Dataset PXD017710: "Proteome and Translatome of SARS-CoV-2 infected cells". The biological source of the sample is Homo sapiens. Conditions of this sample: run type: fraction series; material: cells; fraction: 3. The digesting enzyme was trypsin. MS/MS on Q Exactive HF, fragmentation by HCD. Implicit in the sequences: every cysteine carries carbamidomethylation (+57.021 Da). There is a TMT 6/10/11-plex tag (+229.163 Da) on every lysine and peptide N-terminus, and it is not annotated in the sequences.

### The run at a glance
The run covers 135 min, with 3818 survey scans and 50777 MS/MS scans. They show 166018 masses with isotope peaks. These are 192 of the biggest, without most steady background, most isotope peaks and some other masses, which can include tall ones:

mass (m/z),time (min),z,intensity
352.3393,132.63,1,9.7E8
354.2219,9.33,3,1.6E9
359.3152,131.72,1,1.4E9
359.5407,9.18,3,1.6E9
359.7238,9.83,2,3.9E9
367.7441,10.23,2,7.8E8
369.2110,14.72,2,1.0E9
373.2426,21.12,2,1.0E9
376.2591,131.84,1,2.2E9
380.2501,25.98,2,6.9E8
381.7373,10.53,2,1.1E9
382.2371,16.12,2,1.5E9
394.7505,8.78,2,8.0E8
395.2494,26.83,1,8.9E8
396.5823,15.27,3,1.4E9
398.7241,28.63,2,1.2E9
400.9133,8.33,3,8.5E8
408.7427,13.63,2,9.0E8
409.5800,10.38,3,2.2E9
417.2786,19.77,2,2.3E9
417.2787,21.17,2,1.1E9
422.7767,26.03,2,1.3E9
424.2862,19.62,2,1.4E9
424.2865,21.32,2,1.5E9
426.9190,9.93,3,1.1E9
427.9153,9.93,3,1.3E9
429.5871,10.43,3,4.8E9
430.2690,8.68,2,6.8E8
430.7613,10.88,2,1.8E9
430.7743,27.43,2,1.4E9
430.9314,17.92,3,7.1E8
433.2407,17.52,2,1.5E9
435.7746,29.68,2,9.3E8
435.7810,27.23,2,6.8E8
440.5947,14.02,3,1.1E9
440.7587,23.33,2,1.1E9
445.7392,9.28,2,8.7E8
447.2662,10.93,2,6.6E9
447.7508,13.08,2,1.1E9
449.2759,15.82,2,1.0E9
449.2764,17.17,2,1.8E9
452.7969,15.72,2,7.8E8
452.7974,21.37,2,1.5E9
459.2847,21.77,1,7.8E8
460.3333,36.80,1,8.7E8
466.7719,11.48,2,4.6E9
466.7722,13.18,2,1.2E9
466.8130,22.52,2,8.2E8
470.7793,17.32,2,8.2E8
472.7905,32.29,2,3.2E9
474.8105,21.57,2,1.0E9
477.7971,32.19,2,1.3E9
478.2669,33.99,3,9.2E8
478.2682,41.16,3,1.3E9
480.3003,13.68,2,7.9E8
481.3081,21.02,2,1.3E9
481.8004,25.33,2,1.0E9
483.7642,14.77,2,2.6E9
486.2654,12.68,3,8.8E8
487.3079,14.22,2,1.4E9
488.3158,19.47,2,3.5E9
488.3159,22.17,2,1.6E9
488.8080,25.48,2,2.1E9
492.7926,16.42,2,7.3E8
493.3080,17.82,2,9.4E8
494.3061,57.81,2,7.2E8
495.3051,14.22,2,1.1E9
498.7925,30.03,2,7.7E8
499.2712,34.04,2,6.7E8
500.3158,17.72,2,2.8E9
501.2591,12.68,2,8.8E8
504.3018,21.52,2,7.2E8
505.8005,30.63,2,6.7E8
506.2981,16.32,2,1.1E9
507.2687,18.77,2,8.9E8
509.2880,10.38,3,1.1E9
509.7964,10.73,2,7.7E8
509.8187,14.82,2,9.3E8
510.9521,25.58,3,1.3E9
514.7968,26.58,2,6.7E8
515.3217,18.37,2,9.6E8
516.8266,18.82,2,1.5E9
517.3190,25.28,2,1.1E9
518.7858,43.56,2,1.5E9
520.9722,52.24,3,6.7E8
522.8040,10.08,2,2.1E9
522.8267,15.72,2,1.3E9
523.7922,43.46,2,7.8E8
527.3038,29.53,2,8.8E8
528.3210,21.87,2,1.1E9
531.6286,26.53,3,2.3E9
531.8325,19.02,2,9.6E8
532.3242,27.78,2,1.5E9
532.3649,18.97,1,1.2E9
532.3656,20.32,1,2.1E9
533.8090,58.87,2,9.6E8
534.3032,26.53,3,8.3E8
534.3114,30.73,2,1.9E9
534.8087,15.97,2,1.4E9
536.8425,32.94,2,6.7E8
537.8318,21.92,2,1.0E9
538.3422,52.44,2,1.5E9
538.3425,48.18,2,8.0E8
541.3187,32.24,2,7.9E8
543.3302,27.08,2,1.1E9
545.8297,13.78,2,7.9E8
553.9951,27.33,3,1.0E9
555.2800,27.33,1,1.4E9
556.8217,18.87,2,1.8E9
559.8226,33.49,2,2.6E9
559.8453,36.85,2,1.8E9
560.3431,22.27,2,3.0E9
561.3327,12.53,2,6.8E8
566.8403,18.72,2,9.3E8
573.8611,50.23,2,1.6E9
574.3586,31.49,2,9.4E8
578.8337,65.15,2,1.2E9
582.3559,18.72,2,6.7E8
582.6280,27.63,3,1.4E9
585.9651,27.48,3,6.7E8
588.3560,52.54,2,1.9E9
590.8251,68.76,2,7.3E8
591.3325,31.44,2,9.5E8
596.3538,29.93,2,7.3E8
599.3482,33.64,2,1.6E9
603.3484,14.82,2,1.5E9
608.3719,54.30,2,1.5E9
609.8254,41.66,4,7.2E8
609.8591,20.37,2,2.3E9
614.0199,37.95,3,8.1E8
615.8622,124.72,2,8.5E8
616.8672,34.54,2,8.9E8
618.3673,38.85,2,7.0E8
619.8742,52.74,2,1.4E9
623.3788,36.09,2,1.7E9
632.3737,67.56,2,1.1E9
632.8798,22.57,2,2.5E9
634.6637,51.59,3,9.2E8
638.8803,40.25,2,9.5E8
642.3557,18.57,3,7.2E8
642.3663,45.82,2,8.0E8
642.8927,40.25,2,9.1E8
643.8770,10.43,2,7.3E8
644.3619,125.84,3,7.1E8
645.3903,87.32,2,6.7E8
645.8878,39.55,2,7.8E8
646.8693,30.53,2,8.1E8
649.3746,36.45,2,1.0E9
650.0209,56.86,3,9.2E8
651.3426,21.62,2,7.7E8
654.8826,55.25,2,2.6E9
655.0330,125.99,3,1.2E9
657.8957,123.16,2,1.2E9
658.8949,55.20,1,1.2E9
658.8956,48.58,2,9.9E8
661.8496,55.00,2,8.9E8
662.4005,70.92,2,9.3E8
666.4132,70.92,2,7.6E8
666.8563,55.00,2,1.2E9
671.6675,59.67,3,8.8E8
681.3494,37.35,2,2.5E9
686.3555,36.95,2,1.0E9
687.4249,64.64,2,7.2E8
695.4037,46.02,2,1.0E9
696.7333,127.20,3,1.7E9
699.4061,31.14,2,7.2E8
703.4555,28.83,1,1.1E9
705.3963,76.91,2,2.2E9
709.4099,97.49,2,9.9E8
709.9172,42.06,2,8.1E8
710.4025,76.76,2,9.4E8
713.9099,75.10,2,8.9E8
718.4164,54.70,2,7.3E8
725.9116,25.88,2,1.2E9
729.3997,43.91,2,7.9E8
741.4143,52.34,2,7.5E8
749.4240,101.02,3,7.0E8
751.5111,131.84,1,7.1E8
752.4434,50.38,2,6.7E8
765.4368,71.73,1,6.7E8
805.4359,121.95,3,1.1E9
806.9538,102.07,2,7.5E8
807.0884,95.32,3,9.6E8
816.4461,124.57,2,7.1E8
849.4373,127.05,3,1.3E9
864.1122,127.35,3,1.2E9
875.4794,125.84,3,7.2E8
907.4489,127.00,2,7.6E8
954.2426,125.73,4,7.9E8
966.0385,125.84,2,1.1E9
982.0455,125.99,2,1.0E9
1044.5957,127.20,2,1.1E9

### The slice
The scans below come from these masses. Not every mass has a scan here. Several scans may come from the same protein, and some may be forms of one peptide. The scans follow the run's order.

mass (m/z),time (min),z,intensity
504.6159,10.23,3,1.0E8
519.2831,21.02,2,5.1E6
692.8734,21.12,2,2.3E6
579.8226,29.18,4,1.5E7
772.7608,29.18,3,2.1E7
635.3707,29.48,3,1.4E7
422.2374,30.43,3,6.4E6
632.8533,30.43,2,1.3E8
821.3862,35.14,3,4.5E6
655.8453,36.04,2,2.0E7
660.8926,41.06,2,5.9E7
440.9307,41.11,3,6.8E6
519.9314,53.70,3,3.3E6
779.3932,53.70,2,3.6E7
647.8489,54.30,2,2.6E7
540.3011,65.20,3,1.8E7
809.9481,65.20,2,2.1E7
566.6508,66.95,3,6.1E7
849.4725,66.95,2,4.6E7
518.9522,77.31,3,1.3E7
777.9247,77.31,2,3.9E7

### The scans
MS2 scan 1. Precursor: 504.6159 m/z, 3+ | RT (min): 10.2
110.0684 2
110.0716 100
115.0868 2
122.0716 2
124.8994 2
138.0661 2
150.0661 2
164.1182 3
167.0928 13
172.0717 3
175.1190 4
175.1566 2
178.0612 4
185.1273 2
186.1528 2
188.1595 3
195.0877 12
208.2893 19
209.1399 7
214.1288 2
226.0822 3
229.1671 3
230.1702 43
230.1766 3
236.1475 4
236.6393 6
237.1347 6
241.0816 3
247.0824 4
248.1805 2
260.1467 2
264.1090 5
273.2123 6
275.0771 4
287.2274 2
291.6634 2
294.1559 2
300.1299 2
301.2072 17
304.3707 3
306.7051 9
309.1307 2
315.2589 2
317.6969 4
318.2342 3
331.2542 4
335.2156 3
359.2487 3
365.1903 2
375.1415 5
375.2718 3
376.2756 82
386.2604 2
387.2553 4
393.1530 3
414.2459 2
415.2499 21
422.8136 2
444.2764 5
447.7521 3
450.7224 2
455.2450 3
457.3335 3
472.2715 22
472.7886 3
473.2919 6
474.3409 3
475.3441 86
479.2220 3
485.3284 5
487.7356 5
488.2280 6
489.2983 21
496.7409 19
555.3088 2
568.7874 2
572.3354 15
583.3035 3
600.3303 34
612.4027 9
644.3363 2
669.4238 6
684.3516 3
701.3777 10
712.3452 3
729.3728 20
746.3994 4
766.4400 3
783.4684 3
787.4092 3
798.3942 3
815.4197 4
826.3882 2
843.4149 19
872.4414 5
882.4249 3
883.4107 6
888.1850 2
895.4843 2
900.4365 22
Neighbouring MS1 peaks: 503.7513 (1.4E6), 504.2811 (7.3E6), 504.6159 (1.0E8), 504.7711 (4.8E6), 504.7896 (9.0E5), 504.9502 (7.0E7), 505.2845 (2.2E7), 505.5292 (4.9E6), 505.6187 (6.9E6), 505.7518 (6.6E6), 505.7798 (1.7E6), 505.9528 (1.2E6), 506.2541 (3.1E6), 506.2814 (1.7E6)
Candidate sequences:
  ANGQENGHVK [99%]
Identified fragments: 110.0716 immonium H | 167.0928 internal GH-CO | 172.0717 internal NG | 195.0877 internal GH | 209.1399 internal HV-CO | 230.1702 intact tag | 237.1347 internal HV | 273.2123 a1 | 294.1559 internal GHV | 300.1299 internal NGQ | 301.2072 b1 | 306.7051 y3++ | 309.1307 internal NGH | 335.2156 y4++ | 359.2487 y1-NH3 | 376.2756 y1 | 387.2553 a2 | 415.2499 b2 | 444.2764 a3 | 447.7521 y6-H2O++ | 455.2450 b3-NH3 | 457.3335 y2-H2O | 472.2715 b3 | 475.3441 y2 | 568.7874 b9++ | 572.3354 a4 | 583.3035 b4-NH3 | 600.3303 b4 | 612.4027 y3 | 669.4238 y4 | 701.3777 a5 | 712.3452 b5-NH3 | 729.3728 b5 | 766.4400 y5-NH3 | 783.4684 y5 | 815.4197 a6 | 826.3882 b6-NH3 | 843.4149 b6 | 872.4414 a7 | 882.4249 b7-H2O | 883.4107 b7-NH3 | 895.4843 y6-NH3 | 900.4365 b7

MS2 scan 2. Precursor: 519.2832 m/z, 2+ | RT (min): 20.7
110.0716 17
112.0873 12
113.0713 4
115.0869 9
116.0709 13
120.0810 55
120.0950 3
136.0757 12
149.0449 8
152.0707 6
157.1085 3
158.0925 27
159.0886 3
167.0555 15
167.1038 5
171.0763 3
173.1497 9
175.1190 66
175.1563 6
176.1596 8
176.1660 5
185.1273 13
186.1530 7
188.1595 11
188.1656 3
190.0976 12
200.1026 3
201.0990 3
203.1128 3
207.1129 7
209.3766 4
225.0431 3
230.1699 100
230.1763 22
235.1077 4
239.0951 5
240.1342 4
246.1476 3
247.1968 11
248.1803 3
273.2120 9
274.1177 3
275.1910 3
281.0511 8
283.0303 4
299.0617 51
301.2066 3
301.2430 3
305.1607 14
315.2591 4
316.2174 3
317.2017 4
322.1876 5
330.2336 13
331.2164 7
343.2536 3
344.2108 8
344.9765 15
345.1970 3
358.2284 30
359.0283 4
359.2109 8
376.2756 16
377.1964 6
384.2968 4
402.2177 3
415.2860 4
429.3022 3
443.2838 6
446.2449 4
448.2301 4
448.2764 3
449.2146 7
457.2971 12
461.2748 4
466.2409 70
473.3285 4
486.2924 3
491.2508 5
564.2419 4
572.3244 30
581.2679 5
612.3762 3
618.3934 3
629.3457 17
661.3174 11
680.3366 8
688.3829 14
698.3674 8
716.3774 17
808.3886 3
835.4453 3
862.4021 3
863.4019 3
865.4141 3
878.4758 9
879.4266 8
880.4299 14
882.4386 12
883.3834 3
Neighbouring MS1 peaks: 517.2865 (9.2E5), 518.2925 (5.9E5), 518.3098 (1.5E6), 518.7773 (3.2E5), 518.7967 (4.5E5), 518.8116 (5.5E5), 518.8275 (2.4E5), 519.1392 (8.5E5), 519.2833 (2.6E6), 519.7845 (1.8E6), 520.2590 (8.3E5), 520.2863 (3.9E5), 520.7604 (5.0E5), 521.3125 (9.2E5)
Candidate sequences:
  QVDGSFR [99%]
Identified fragments: 112.0873 immonium R-NH3 | 120.0810 immonium F | 157.1085 y1-H2O | 158.0925 y1-NH3 | 175.1190 y1 | 230.1699 intact tag | 305.1607 y2-NH3 | 322.1876 y2 | 330.2336 a1 | 358.2284 b1 | 429.3022 a2 | 448.2301 y4-H2O | 449.2146 y4-NH3 | 457.2971 b2 | 466.2409 y4 | 564.2419 y5-NH3 | 572.3244 b3 | 581.2679 y5 | 629.3457 b4 | 680.3366 y6 | 688.3829 a5 | 698.3674 b5-H2O | 716.3774 b5

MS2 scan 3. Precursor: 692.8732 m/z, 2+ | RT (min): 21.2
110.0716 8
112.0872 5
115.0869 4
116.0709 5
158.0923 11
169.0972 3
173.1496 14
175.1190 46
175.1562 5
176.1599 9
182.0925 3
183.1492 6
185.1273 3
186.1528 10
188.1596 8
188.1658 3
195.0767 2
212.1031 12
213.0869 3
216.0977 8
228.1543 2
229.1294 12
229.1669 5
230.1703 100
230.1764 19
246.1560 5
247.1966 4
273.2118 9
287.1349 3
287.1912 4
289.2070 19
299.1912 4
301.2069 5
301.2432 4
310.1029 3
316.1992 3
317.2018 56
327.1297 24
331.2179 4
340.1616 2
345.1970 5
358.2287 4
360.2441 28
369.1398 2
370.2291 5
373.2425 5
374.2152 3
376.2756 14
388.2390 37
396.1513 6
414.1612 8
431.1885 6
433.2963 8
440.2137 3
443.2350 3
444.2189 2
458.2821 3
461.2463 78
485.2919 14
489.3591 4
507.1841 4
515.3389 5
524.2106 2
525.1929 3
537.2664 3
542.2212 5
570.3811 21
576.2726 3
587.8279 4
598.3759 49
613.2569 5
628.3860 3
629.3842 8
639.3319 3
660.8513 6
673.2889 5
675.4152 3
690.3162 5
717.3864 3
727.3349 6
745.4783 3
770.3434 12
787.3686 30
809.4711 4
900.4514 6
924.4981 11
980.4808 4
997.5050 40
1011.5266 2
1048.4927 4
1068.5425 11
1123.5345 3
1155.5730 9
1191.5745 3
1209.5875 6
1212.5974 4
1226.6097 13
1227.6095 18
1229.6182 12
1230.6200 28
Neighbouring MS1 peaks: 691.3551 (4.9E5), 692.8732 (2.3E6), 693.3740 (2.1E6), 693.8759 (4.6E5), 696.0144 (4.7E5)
Candidate sequences:
  SAPLPNDSQAR [99%]
Identified fragments: 112.0872 immonium R-NH3 | 158.0923 y1-NH3 | 169.0972 internal AP | 175.1190 y1 | 212.1031 internal PN | 216.0977 internal SQ | 229.1294 y2-NH3 | 230.1703 intact tag | 246.1560 y2 | 287.1349 internal SQA | 289.2070 a1 | 317.2018 b1 | 327.1297 internal PND | 360.2441 a2 | 370.2291 b2-H2O | 374.2152 y3 | 388.2390 b2 | 414.1612 internal PNDS | 440.2137 internal LPND | 443.2350 y4-H2O | 444.2189 y4-NH3 | 461.2463 y4 | 485.2919 b3 | 537.2664 internal PLPND | 542.2212 internal PNDSQ | 570.3811 a4 | 576.2726 y5 | 598.3759 b4 | 613.2569 internal PNDSQA | 673.2889 y6-NH3 | 690.3162 y6 | 770.3434 y7-NH3 | 787.3686 y7 | 809.4711 b6 | 900.4514 y8 | 924.4981 b7 | 980.4808 y9-NH3 | 997.5050 y9 | 1011.5266 b8 | 1068.5425 y10

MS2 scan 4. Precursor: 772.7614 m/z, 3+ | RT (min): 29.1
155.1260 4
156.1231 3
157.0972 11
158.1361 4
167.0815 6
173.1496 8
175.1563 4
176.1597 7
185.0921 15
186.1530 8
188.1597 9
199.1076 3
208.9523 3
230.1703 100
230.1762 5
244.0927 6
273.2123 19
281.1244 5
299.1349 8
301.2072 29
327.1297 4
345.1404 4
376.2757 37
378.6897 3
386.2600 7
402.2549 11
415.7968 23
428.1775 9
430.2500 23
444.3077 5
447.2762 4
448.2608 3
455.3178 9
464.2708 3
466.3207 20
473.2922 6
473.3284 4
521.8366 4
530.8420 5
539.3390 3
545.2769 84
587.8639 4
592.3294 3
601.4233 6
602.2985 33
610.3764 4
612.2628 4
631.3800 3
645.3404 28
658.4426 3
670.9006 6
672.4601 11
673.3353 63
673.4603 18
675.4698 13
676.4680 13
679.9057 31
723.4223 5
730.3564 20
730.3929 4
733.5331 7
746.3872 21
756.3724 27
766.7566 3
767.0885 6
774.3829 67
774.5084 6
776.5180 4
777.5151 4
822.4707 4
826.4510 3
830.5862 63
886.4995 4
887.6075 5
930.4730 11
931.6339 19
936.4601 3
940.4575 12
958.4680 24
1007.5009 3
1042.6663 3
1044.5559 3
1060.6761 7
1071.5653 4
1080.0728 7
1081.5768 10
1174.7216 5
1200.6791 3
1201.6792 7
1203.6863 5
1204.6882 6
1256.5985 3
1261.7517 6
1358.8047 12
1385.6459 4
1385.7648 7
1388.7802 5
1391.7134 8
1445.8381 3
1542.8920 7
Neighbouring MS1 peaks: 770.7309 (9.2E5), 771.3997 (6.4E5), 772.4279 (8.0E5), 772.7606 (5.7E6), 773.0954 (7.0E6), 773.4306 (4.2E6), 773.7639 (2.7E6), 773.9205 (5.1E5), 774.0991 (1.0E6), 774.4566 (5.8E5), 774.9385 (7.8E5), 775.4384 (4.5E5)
Candidate sequences:
  AEDGATPSPSNETPKK [99%]
Identified fragments: 157.0972 internal PS-CO | 167.0815 internal PS-H2O | 185.0921 internal PS | 199.1076 internal TP | 230.1703 intact tag | 244.0927 internal NE | 273.2123 a1 | 281.1244 internal PSN-H2O | 299.1349 internal PSN | 301.2072 b1 | 327.1297 internal NET-H2O | 345.1404 internal NET | 376.2757 y1 | 402.2549 a2 | 415.7968 y3++ | 428.1775 internal PSNE | 430.2500 b2 | 455.3178 internal PK | 466.3207 y4++ | 521.8366 y5-H2O++ | 530.8420 y5++ | 545.2769 b3 | 587.8639 y6++ | 602.2985 b4 | 612.2628 internal PSPSNE | 631.3800 y7++ | 645.3404 a5 | 670.9006 y8-H2O++ | 673.3353 b5 | 679.9057 y8++ | 723.4223 y9++ | 733.5331 y2 | 746.3872 a6 | 756.3724 b6-H2O | 766.7566 parent-H2O+++ | 767.0885 parent-NH3+++ | 774.3829 b6 | 822.4707 y11++ | 830.5862 y3 | 886.4995 y13++ | 930.4730 a8 | 931.6339 y4 | 940.4575 b8-H2O | 958.4680 b8 | 1042.6663 y5-H2O | 1060.6761 y5 | 1174.7216 y6 | 1256.5985 b11 | 1261.7517 y7 | 1358.8047 y8 | 1385.6459 b12 | 1445.8381 y9 | 1542.8920 y10

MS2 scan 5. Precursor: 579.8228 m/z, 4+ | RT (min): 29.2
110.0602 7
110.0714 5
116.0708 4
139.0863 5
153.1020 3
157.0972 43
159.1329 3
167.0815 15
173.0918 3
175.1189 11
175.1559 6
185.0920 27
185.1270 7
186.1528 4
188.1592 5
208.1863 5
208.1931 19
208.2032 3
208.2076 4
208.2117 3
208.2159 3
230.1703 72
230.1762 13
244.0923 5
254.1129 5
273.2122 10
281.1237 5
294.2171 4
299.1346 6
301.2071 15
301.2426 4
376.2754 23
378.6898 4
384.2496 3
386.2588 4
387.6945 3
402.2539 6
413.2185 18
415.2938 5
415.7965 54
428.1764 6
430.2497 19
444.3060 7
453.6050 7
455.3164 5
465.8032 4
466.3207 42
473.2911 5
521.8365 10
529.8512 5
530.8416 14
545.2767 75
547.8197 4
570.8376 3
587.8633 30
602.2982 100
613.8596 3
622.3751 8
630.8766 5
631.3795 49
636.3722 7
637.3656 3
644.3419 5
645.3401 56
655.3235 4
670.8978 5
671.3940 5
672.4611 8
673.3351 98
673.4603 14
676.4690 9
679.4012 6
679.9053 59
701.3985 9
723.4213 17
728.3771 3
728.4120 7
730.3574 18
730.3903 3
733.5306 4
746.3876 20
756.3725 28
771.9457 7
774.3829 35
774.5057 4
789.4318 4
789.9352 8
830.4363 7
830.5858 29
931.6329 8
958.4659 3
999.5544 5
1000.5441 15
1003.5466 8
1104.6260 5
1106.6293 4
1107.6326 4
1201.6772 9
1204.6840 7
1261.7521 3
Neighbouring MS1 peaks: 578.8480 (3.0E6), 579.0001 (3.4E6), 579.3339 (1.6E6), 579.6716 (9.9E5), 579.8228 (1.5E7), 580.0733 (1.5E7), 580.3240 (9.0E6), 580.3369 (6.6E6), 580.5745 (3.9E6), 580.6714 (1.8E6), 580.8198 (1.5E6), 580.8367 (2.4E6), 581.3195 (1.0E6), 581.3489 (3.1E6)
Same neutral mass as scan 4, in a different charge state and at about the same time. The peaks in common include scan 4's y4, y4++, y5++, y6++, y7, y7++, y8++ and y9++.
Candidate sequences:
  AEDGATPSPSNETPKK [99%]
Identified fragments: 157.0972 internal PS-CO | 167.0815 internal PS-H2O | 173.0918 internal AT | 185.0920 internal PS | 230.1703 intact tag | 244.0923 internal NE | 273.2122 a1 | 281.1237 internal PSN-H2O | 299.1346 internal PSN | 301.2071 b1 | 376.2754 y1 | 402.2539 a2 | 415.7965 y3++ | 428.1764 internal PSNE | 430.2497 b2 | 453.6050 y8+++ | 455.3164 internal PK | 466.3207 y4++ | 521.8365 y5-H2O++ | 530.8416 y5++ | 545.2767 b3 | 587.8633 y6++ | 602.2982 b4 | 622.3751 y7-H2O++ | 631.3795 y7++ | 645.3401 a5 | 655.3235 b5-H2O | 670.8978 y8-H2O++ | 671.3940 y8-NH3++ | 673.3351 b5 | 679.9053 y8++ | 723.4213 y9++ | 733.5306 y2 | 746.3876 a6 | 756.3725 b6-H2O | 771.9457 y10++ | 774.3829 b6 | 830.5858 y3 | 931.6329 y4 | 958.4659 b8 | 1261.7521 y7

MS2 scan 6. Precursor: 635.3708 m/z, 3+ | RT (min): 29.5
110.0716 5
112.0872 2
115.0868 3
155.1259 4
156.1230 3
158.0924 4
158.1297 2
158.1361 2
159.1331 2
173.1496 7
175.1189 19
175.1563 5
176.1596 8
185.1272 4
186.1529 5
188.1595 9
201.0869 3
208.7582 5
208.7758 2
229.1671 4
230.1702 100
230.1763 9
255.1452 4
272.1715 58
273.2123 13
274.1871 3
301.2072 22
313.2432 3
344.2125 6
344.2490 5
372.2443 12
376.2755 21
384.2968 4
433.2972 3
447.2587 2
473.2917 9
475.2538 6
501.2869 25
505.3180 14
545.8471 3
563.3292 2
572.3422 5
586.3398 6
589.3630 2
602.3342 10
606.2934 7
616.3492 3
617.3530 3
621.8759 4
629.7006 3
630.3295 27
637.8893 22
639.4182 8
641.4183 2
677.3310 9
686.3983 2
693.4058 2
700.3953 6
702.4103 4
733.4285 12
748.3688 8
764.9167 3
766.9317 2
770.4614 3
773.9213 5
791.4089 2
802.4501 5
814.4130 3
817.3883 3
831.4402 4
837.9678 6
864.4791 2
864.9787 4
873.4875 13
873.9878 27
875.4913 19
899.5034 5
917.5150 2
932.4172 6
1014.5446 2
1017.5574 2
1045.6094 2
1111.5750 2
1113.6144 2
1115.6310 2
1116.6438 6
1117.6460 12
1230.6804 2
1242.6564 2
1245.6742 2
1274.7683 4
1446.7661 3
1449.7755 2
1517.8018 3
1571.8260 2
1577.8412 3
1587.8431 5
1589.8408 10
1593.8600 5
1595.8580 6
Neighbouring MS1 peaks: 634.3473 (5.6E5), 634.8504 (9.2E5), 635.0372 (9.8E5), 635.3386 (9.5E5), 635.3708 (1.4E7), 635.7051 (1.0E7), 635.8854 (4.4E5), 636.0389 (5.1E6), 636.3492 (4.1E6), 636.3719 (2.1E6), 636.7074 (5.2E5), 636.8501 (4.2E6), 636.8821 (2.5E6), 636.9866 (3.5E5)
Candidate sequences:
  AAEEPSKVEEK [99%]
Identified fragments: 230.1702 intact tag | 273.2123 a1 | 301.2072 b1 | 344.2490 a2 | 372.2443 b2 | 376.2755 y1 | 473.2917 a3 | 501.2869 b3 | 505.3180 y2 | 545.8471 y5++ | 586.3398 b7++ | 589.3630 y6++ | 602.3342 a4 | 616.3492 y3-H2O | 630.3295 b4 | 637.8893 y7++ | 641.4183 internal PSKV | 693.4058 y8-H2O++ | 700.3953 b9++ | 702.4103 y8++ | 733.4285 y4 | 764.9167 b10++ | 766.9317 y9++ | 770.4614 internal PSKVE | 802.4501 y10++ | 814.4130 b6 | 899.5034 internal PSKVEE | 1274.7683 y7

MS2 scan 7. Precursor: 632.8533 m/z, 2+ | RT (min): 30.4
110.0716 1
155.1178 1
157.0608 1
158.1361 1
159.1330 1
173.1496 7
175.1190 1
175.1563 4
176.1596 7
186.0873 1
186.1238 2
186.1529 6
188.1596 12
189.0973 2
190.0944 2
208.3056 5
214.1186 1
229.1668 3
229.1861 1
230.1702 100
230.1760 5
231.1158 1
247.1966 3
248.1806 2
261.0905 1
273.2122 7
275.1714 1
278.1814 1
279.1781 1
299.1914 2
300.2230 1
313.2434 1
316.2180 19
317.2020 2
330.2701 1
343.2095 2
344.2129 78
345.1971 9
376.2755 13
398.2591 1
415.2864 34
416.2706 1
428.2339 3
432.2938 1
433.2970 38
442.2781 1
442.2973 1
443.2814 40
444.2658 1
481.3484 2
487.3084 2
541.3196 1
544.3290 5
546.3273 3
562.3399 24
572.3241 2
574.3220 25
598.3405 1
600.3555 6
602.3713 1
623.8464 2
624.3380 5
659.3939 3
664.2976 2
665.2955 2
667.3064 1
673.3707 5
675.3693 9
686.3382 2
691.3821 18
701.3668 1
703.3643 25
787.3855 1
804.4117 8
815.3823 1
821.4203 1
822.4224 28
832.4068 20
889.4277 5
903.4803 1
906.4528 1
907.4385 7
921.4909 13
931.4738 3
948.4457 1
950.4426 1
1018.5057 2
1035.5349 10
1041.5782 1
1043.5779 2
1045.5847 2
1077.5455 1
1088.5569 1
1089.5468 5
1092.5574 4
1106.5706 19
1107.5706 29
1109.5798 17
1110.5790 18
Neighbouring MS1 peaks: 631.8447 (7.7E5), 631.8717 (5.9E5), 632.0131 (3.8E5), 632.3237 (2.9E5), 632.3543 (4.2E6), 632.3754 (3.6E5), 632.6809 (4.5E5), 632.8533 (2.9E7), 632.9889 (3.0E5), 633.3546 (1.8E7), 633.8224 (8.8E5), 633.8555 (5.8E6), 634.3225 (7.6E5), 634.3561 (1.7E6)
Candidate sequences:
  NVMEEGK [99%]
Identified fragments: 230.1702 intact tag | 231.1158 internal VM | 261.0905 internal ME | 316.2180 a1 | 344.2129 b1 | 376.2755 y1 | 415.2864 a2 | 416.2706 y2-NH3 | 433.2970 y2 | 443.2814 b2 | 544.3290 y3-H2O | 546.3273 a3 | 562.3399 y3 | 574.3220 b3 | 623.8464 parent-H2O++ | 624.3380 parent-NH3++ | 673.3707 y4-H2O | 675.3693 a4 | 686.3382 b4-NH3 | 691.3821 y4 | 703.3643 b4 | 804.4117 y5-H2O | 815.3823 b5-NH3 | 822.4224 y5 | 832.4068 b5 | 889.4277 b6 | 903.4803 y6-H2O | 921.4909 y6

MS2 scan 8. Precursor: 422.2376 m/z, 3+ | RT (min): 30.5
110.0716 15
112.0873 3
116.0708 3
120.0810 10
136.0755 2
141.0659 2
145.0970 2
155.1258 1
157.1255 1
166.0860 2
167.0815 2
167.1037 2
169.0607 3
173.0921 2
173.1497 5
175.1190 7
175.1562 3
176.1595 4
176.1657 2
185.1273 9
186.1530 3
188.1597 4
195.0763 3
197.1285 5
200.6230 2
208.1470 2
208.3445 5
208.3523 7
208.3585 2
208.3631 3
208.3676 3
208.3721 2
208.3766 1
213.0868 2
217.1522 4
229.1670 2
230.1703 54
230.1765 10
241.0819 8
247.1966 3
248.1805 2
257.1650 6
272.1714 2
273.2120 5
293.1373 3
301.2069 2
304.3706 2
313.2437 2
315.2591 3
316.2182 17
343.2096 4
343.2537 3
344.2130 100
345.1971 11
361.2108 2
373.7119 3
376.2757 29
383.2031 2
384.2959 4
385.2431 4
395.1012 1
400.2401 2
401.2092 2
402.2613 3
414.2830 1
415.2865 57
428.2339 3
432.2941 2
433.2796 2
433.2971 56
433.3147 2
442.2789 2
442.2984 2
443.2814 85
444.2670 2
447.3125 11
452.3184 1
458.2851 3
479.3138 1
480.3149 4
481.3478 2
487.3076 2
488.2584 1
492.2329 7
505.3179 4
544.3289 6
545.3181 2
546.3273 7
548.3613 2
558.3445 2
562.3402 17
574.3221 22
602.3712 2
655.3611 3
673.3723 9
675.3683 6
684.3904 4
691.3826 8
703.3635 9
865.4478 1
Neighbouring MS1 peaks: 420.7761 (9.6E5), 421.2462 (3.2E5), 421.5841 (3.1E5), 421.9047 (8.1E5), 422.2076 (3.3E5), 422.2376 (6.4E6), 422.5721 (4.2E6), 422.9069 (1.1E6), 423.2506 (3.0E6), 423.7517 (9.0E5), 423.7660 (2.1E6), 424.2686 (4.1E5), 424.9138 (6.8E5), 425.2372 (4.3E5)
The same neutral mass as scan 7, at another charge and at about the same time. Shared peaks include scan 7's b1, b2, b3, b4, y1, y2, y3 and y4.
Candidate sequences:
  NVMEEGK [99%]
Identified fragments: 217.1522 y2++ | 230.1703 intact tag | 316.2182 a1 | 344.2130 b1 | 376.2757 y1 | 415.2865 a2 | 433.2971 y2 | 443.2814 b2 | 544.3289 y3-H2O | 545.3181 y3-NH3 | 546.3273 a3 | 562.3402 y3 | 574.3221 b3 | 673.3723 y4-H2O | 675.3683 a4 | 691.3826 y4 | 703.3635 b4

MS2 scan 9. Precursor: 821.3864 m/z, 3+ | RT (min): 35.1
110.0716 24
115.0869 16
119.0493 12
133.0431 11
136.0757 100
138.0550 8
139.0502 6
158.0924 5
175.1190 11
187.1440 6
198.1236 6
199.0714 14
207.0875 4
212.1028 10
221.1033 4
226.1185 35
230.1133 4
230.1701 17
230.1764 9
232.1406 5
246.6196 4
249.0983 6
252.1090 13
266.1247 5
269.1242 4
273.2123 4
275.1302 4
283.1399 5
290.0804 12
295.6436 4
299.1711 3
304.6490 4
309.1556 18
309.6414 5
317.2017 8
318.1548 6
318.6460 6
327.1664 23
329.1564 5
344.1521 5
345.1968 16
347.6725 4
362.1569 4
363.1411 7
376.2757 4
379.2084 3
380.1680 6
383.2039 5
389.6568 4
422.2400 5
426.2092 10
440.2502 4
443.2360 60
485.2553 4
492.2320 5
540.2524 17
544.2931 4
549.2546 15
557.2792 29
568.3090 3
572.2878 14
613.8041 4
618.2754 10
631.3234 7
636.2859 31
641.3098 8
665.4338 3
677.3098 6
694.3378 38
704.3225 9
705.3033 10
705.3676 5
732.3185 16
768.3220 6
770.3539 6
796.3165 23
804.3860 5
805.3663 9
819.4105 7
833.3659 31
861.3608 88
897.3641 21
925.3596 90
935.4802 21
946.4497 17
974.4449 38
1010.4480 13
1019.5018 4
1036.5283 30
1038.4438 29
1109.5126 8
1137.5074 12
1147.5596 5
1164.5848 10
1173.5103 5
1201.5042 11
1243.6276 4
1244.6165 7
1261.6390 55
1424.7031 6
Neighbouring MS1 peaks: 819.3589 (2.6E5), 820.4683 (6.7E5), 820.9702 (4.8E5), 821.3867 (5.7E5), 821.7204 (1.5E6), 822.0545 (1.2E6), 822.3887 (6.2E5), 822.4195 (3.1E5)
Candidate sequences:
  DM(+15.99)GSCEIYPQTIQHNPNGR [99%]
Identified fragments: 110.0716 immonium H | 133.0431 immonium C(cam) | 136.0757 immonium Y | 158.0924 y1-NH3 | 175.1190 y1 | 198.1236 internal PQ-CO | 212.1028 internal NP | 226.1185 internal PQ | 230.1133 internal QT | 230.1701 intact tag | 232.1406 y2 | 252.1090 internal HN | 266.1247 internal QH | 269.1242 internal PNG | 290.0804 internal CE | 309.1556 internal PQT-H2O | 317.2017 a1 | 327.1664 internal PQT | 329.1564 y3-NH3 | 345.1968 b1 | 347.6725 y6++ | 379.2084 internal IQH | 380.1680 internal QHN | 426.2092 y4-NH3 | 440.2502 internal PQTI | 443.2360 y4 | 485.2553 b3-CH4SO | 492.2320 b2 | 540.2524 y5-NH3 | 549.2546 b3 | 557.2792 y5 | 568.3090 internal PQTIQ | 572.2878 b4-CH4SO | 618.2754 b4-H2O | 631.3234 y11++ | 636.2859 b4 | 677.3098 y6-NH3 | 694.3378 y6 | 705.3676 internal PQTIQH | 732.3185 b5-CH4SO | 768.3220 a5 | 796.3165 b5 | 805.3663 y7-NH3 | 861.3608 b6-CH4SO | 897.3641 a6 | 925.3596 b6 | 935.4802 y8 | 974.4449 b7-CH4SO | 1010.4480 a7 | 1019.5018 y9-NH3 | 1036.5283 y9 | 1038.4438 b7 | 1137.5074 b8-CH4SO | 1147.5596 y10-NH3 | 1164.5848 y10 | 1173.5103 a8 | 1201.5042 b8 | 1243.6276 y11-H2O | 1244.6165 y11-NH3 | 1261.6390 y11 | 1424.7031 y12

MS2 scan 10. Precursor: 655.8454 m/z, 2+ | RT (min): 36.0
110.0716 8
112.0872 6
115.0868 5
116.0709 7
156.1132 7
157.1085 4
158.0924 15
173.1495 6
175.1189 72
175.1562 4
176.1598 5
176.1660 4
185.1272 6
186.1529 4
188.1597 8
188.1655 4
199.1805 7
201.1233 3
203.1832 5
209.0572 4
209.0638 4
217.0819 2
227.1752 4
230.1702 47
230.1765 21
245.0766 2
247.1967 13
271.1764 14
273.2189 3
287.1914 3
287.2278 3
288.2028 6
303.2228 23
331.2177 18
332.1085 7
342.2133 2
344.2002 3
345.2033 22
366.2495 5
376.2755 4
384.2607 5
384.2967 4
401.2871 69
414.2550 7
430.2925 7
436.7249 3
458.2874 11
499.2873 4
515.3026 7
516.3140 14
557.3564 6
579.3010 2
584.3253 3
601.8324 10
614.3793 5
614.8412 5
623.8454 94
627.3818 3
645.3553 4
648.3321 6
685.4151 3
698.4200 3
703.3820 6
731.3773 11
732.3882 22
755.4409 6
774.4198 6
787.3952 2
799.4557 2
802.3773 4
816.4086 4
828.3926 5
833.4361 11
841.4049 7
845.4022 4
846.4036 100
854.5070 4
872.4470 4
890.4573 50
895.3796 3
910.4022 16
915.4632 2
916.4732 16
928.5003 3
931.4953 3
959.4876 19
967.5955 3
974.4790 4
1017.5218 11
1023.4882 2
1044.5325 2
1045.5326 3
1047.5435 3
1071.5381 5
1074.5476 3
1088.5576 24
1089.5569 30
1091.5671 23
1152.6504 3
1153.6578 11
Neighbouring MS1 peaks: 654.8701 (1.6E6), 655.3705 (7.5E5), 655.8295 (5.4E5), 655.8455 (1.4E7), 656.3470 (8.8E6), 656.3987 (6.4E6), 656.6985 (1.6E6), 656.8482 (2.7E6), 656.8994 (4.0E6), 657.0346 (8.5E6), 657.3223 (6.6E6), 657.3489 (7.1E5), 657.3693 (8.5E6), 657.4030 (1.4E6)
Candidate sequences:
  TM(+15.99)TSEDLLR [99%]
Identified fragments: 112.0872 immonium R-NH3 | 157.1085 y1-H2O | 158.0924 y1-NH3 | 175.1189 y1 | 230.1702 intact tag | 271.1764 y2-NH3 | 288.2028 y2 | 303.2228 a1 | 331.2177 b1 | 332.1085 internal SED | 384.2607 y3-NH3 | 401.2871 y3 | 414.2550 b2-CH4SO | 499.2873 y4-NH3 | 515.3026 b3-CH4SO | 516.3140 y4 | 579.3010 b3 | 623.8454 parent-CH4SO++ | 645.3553 y5 | 731.3773 b5-CH4SO | 732.3882 y6 | 816.4086 y7-NH3 | 833.4361 y7 | 846.4036 b6-CH4SO | 910.4022 b6 | 916.4732 y8-CH4SO | 959.4876 b7-CH4SO | 1023.4882 b7

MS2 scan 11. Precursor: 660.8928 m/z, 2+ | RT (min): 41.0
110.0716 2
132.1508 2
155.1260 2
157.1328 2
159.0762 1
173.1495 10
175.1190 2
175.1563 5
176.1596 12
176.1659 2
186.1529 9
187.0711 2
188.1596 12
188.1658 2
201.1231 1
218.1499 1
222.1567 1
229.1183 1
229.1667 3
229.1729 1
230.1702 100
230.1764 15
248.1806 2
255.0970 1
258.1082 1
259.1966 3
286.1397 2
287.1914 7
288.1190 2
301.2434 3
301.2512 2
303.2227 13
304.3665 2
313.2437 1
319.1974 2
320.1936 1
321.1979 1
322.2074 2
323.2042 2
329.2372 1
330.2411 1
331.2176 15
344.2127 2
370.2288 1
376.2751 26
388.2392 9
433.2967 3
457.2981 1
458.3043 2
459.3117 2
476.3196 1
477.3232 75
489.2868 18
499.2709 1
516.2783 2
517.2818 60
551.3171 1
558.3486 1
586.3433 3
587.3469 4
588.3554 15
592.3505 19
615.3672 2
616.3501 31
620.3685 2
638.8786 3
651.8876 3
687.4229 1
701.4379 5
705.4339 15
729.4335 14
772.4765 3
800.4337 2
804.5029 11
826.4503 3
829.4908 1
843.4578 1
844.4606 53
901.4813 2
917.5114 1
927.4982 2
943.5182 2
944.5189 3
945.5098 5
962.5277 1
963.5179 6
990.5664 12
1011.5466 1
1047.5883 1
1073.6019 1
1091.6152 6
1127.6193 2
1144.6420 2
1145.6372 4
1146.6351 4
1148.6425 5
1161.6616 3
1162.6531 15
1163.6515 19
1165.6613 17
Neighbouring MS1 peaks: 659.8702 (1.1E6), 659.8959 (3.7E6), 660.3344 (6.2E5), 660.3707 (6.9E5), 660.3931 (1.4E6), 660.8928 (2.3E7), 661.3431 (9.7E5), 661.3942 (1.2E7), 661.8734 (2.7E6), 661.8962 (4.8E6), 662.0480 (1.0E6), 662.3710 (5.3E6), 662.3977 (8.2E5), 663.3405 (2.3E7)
Candidate sequences:
  TGEVLDTK [99%]
Identified fragments: 159.0762 internal GE-CO | 187.0711 internal GE | 201.1231 internal EV-CO | 229.1183 internal EV | 230.1702 intact tag | 286.1397 internal GEV | 303.2227 a1 | 331.2176 b1 | 344.2127 y4-H2O++ | 370.2288 b2-H2O | 376.2751 y1 | 388.2392 b2 | 459.3117 y2-H2O | 477.3232 y2 | 489.2868 a3 | 499.2709 b3-H2O | 517.2818 b3 | 588.3554 a4 | 592.3505 y3 | 616.3501 b4 | 651.8876 parent-H2O++ | 687.4229 y4-H2O | 701.4379 a5 | 705.4339 y4 | 729.4335 b5 | 804.5029 y5 | 826.4503 b6-H2O | 844.4606 b6 | 917.5114 a7 | 927.4982 b7-H2O | 945.5098 b7 | 990.5664 y7

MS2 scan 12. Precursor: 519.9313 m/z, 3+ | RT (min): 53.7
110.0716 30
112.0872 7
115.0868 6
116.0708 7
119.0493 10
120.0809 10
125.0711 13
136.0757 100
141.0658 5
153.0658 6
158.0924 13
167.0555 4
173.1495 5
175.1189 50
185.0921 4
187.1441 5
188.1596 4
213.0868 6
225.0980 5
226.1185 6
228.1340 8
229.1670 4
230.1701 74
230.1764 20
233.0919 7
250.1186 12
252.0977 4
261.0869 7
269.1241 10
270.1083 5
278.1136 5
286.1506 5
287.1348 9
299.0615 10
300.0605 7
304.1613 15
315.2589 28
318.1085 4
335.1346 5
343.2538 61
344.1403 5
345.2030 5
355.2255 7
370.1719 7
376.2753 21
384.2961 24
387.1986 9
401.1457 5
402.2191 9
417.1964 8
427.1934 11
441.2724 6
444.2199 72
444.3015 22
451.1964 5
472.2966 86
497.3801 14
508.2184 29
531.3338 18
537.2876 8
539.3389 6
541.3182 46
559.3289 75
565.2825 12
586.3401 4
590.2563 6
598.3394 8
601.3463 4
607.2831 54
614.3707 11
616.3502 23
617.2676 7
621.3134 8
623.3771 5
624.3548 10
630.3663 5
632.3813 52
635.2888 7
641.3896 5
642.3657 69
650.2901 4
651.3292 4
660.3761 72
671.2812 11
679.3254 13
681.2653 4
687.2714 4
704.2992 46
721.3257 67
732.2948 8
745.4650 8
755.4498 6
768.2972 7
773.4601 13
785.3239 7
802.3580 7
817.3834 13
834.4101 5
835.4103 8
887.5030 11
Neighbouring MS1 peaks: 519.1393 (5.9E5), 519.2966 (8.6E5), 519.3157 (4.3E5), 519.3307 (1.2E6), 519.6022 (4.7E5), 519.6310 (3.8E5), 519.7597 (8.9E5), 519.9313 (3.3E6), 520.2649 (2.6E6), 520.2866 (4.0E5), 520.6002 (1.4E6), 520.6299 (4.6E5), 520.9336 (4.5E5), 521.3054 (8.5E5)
Candidate sequences:
  LESTLNYGM(+15.99)ER [99%]
Identified fragments: 112.0872 immonium R-NH3 | 136.0757 immonium Y | 158.0924 y1-NH3 | 175.1189 y1 | 228.1340 internal LN | 230.1701 intact tag | 250.1186 internal NY-CO | 278.1136 internal NY | 286.1506 y2-H2O | 287.1348 y2-NH3 | 304.1613 y2 | 315.2589 a1 | 335.1346 internal NYG | 343.2538 b1 | 387.1986 y3-CH4SO | 444.2199 y4-CH4SO | 444.3015 a2 | 451.1964 y3 | 472.2966 b2 | 508.2184 y4 | 531.3338 a3 | 541.3182 b3-H2O | 559.3289 b3 | 607.2831 y5-CH4SO | 632.3813 a4 | 642.3657 b4-H2O | 660.3761 b4 | 671.2812 y5 | 721.3257 y6-CH4SO | 745.4650 a5 | 755.4498 b5-H2O | 768.2972 y6-NH3 | 773.4601 b5 | 785.3239 y6 | 834.4101 y7-CH4SO | 887.5030 b6

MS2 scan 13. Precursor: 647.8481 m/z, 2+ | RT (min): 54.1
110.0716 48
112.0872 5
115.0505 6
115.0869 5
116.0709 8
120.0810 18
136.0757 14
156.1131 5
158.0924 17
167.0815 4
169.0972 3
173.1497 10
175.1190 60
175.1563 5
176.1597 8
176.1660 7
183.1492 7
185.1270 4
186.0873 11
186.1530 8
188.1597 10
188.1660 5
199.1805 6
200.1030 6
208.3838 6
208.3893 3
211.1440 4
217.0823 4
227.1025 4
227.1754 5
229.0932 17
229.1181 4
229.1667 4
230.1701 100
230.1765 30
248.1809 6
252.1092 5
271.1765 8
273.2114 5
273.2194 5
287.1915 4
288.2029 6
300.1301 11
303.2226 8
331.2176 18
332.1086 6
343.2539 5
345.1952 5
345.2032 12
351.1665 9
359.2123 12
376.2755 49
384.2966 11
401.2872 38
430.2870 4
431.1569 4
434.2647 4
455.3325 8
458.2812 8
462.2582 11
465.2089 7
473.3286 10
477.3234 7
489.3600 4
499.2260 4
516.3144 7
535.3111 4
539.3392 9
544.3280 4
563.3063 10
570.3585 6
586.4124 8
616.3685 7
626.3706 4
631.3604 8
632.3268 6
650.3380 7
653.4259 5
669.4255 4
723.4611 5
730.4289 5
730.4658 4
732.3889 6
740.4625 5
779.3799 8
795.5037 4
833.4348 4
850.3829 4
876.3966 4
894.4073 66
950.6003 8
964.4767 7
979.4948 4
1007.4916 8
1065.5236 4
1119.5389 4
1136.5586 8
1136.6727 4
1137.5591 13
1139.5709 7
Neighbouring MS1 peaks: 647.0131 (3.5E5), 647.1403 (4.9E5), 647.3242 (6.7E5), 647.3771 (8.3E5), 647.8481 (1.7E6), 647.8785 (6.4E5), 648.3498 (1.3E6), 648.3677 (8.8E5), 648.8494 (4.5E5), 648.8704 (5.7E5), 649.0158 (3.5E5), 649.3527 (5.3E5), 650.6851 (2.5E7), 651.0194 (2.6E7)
Relative to scan 10, the neutral mass is about 15.99 Da lighter. Shared peaks include that scan's b1, y1, y2, y3, y4, y6 and y7. Moved by the same mass: that scan's b3 to 563.3063, b6 to 894.4073, b7 to 1007.4916.
Candidate sequences:
  TMTSEDLLR [99%]
Identified fragments: 112.0872 immonium R-NH3 | 158.0924 y1-NH3 | 175.1190 y1 | 230.1701 intact tag | 271.1765 y2-NH3 | 288.2029 y2 | 303.2226 a1 | 331.2176 b1 | 332.1086 internal SED | 401.2872 y3 | 434.2647 a2 | 462.2582 b2 | 516.3144 y4 | 535.3111 a3 | 563.3063 b3 | 632.3268 b4-H2O | 650.3380 b4 | 732.3889 y6 | 779.3799 b5 | 833.4348 y7 | 876.3966 b6-H2O | 894.4073 b6 | 964.4767 y8 | 979.4948 a7 | 1007.4916 b7

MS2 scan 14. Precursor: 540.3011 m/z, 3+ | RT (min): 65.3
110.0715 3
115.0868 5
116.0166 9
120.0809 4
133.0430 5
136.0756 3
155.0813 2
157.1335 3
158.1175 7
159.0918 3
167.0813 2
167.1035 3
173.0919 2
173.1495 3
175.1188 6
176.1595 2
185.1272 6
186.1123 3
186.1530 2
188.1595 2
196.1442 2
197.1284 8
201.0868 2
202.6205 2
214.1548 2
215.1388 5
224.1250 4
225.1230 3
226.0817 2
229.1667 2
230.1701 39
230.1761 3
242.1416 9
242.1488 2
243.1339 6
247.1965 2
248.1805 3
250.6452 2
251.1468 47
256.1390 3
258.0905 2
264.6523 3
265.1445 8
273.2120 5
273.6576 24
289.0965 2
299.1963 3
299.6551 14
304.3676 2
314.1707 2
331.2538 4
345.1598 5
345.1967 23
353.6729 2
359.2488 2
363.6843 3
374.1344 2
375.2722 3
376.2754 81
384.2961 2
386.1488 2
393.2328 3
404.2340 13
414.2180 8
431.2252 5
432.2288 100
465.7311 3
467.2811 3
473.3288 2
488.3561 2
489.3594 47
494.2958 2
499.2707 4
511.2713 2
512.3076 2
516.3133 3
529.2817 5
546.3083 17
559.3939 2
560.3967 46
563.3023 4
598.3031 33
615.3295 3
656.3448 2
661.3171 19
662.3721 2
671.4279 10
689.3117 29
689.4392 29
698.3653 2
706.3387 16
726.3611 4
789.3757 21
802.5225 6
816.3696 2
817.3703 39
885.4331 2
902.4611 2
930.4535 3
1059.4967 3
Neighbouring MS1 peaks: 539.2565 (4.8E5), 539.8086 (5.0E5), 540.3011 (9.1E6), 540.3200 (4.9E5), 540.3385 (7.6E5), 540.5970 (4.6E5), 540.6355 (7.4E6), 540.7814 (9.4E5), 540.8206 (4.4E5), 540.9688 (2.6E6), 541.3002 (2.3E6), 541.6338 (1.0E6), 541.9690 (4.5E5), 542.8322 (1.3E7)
Candidate sequences:
  DSPCQLEALK [99%]
Identified fragments: 133.0430 immonium C(cam) | 157.1335 internal AL-CO | 173.0919 internal EA-CO | 185.1272 internal AL | 201.0868 internal EA | 214.1548 internal QL-CO | 215.1388 internal LE-CO | 225.1230 internal LE-H2O | 230.1701 intact tag | 242.1488 internal QL | 243.1339 internal LE | 258.0905 internal PC | 289.0965 internal CQ | 314.1707 internal LEA | 345.1967 b1 | 359.2488 y1-NH3 | 376.2754 y1 | 386.1488 internal PCQ | 404.2340 a2 | 414.2180 b2-H2O | 432.2288 b2 | 489.3594 y2 | 511.2713 b3-H2O | 529.2817 b3 | 560.3967 y3 | 661.3171 a4 | 671.4279 y4-H2O | 689.3117 b4 | 689.4392 y4 | 789.3757 a5 | 802.5225 y5 | 817.3703 b5 | 902.4611 a6 | 930.4535 b6 | 1059.4967 b7

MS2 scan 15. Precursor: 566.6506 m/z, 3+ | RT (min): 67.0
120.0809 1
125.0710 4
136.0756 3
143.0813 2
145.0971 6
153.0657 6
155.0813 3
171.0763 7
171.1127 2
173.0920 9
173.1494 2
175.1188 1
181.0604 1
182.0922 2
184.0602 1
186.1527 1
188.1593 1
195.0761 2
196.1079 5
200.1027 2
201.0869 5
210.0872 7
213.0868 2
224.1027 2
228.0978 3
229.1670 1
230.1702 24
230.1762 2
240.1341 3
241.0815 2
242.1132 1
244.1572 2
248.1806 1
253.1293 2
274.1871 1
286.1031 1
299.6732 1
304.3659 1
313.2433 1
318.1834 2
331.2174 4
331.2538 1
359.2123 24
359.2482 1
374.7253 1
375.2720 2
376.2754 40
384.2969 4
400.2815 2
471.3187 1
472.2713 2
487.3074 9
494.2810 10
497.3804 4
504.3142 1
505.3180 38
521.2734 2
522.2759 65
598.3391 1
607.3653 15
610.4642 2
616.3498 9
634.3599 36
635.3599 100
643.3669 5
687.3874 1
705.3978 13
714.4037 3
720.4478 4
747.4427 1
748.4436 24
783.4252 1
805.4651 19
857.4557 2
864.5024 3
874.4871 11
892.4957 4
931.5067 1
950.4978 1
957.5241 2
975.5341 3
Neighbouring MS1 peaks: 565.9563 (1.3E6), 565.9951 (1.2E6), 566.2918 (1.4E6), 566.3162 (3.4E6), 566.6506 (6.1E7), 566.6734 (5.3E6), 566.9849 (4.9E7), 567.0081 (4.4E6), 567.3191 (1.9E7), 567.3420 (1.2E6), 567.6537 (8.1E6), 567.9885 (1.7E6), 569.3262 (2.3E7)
Candidate sequences:
  EYLLGSTAEEK [99%]
Identified fragments: 136.0756 immonium Y | 145.0971 internal TA-CO | 155.0813 internal TA-H2O | 171.1127 internal LG | 173.0920 internal TA | 201.0869 internal AE | 230.1702 intact tag | 244.1572 y2-H2O++ | 331.2174 a1 | 359.2123 b1 | 359.2482 y1-NH3 | 376.2754 y1 | 487.3074 y2-H2O | 494.2810 a2 | 505.3180 y2 | 522.2759 b2 | 607.3653 a3 | 616.3498 y3-H2O | 634.3599 y3 | 635.3599 b3 | 687.3874 y4-H2O | 705.3978 y4 | 720.4478 a4 | 748.4436 b4 | 805.4651 b5 | 864.5024 a6 | 874.4871 b6-H2O | 892.4957 b6 | 950.4978 y7 | 975.5341 b7-H2O

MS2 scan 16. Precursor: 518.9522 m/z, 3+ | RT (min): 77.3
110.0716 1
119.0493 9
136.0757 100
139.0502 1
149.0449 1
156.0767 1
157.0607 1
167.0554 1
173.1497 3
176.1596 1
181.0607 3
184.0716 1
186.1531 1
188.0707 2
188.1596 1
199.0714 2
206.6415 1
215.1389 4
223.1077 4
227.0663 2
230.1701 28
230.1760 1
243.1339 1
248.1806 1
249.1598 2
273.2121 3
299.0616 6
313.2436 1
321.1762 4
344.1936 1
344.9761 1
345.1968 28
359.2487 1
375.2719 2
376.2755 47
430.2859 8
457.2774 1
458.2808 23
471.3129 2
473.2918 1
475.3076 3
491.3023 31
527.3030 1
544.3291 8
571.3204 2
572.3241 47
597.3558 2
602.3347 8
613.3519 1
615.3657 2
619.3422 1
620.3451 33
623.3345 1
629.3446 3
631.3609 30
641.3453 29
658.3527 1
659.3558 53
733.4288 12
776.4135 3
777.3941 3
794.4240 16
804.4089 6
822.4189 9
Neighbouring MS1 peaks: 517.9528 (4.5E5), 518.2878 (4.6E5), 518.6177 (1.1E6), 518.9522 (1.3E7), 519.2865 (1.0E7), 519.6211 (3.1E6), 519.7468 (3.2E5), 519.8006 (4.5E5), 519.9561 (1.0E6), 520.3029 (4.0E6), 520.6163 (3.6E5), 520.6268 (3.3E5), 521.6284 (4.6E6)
Candidate sequences:
  DLNSYLEDK [99%]
Identified fragments: 136.0757 immonium Y | 215.1389 internal LE-CO | 230.1701 intact tag | 243.1339 internal LE | 345.1968 b1 | 359.2487 y1-NH3 | 376.2755 y1 | 430.2859 a2 | 458.2808 b2 | 473.2918 y2-H2O | 491.3023 y2 | 544.3291 a3 | 572.3241 b3 | 602.3347 y3-H2O | 620.3451 y3 | 631.3609 a4 | 641.3453 b4-H2O | 659.3558 b4 | 733.4288 y4 | 794.4240 a5 | 804.4089 b5-H2O | 822.4189 b5

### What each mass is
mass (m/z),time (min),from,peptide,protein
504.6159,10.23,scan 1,ANGQENGHVK,MARCKS (or a close relative)
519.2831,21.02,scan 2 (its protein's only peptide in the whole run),QVDGSFR,LPIN3 (rests on one peptide)
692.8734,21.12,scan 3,SAPLPNDSQAR,PIP4K2A
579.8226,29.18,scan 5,AEDGATPSPSNETPKK,MARCKS
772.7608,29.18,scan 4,AEDGATPSPSNETPKK,MARCKS
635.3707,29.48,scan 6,AAEEPSKVEEK,MARCKS
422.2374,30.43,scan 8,NVMEEGK,COPB2
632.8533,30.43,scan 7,NVMEEGK,COPB2
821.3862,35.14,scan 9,DM(+15.99)GSCEIYPQTIQHNPNGR,COPB2
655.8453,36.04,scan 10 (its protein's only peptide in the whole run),TM(+15.99)TSEDLLR,UGT2A3 (rests on one peptide)
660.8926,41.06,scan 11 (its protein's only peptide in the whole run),TGEVLDTK,FAM3C (rests on one peptide)
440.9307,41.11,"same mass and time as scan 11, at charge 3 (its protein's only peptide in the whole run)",TGEVLDTK,FAM3C (rests on one peptide)
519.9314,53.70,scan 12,LESTLNYGM(+15.99)ER,COPB2
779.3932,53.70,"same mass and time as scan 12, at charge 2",LESTLNYGM(+15.99)ER,COPB2
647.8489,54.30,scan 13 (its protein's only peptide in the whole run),TMTSEDLLR,UGT2A3 (rests on one peptide)
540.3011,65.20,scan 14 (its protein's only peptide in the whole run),DSPCQLEALK,RNH1 (rests on one peptide)
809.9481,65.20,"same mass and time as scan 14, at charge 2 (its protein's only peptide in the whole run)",DSPCQLEALK,RNH1 (rests on one peptide)
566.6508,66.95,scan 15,EYLLGSTAEEK,EEF1E1
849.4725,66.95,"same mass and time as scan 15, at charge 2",EYLLGSTAEEK,EEF1E1
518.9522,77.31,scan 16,DLNSYLEDK,EEF1E1
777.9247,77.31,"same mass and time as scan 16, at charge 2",DLNSYLEDK,EEF1E1

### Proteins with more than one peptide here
- Scans 1, 4, 5 and 6: 3 peptides of Myristoylated alanine-rich C-kinase substrate (MARCKS, P29966). These scans cover residues 31-40, 138-153 and 257-267 of its 332 residues. 1 of the peptides could also come from a close relative.
- Scans 7, 8, 9 and 12: 3 peptides of Coatomer subunit beta' (COPB2, P35606). These scans cover residues 263-273, 347-365 and 834-840 of its 906 residues.
- Scans 15 and 16: 2 peptides of Eukaryotic translation elongation factor 1 epsilon-1 (EEF1E1, O43324). These scans cover residues 58-68 and 97-105 of its 174 residues.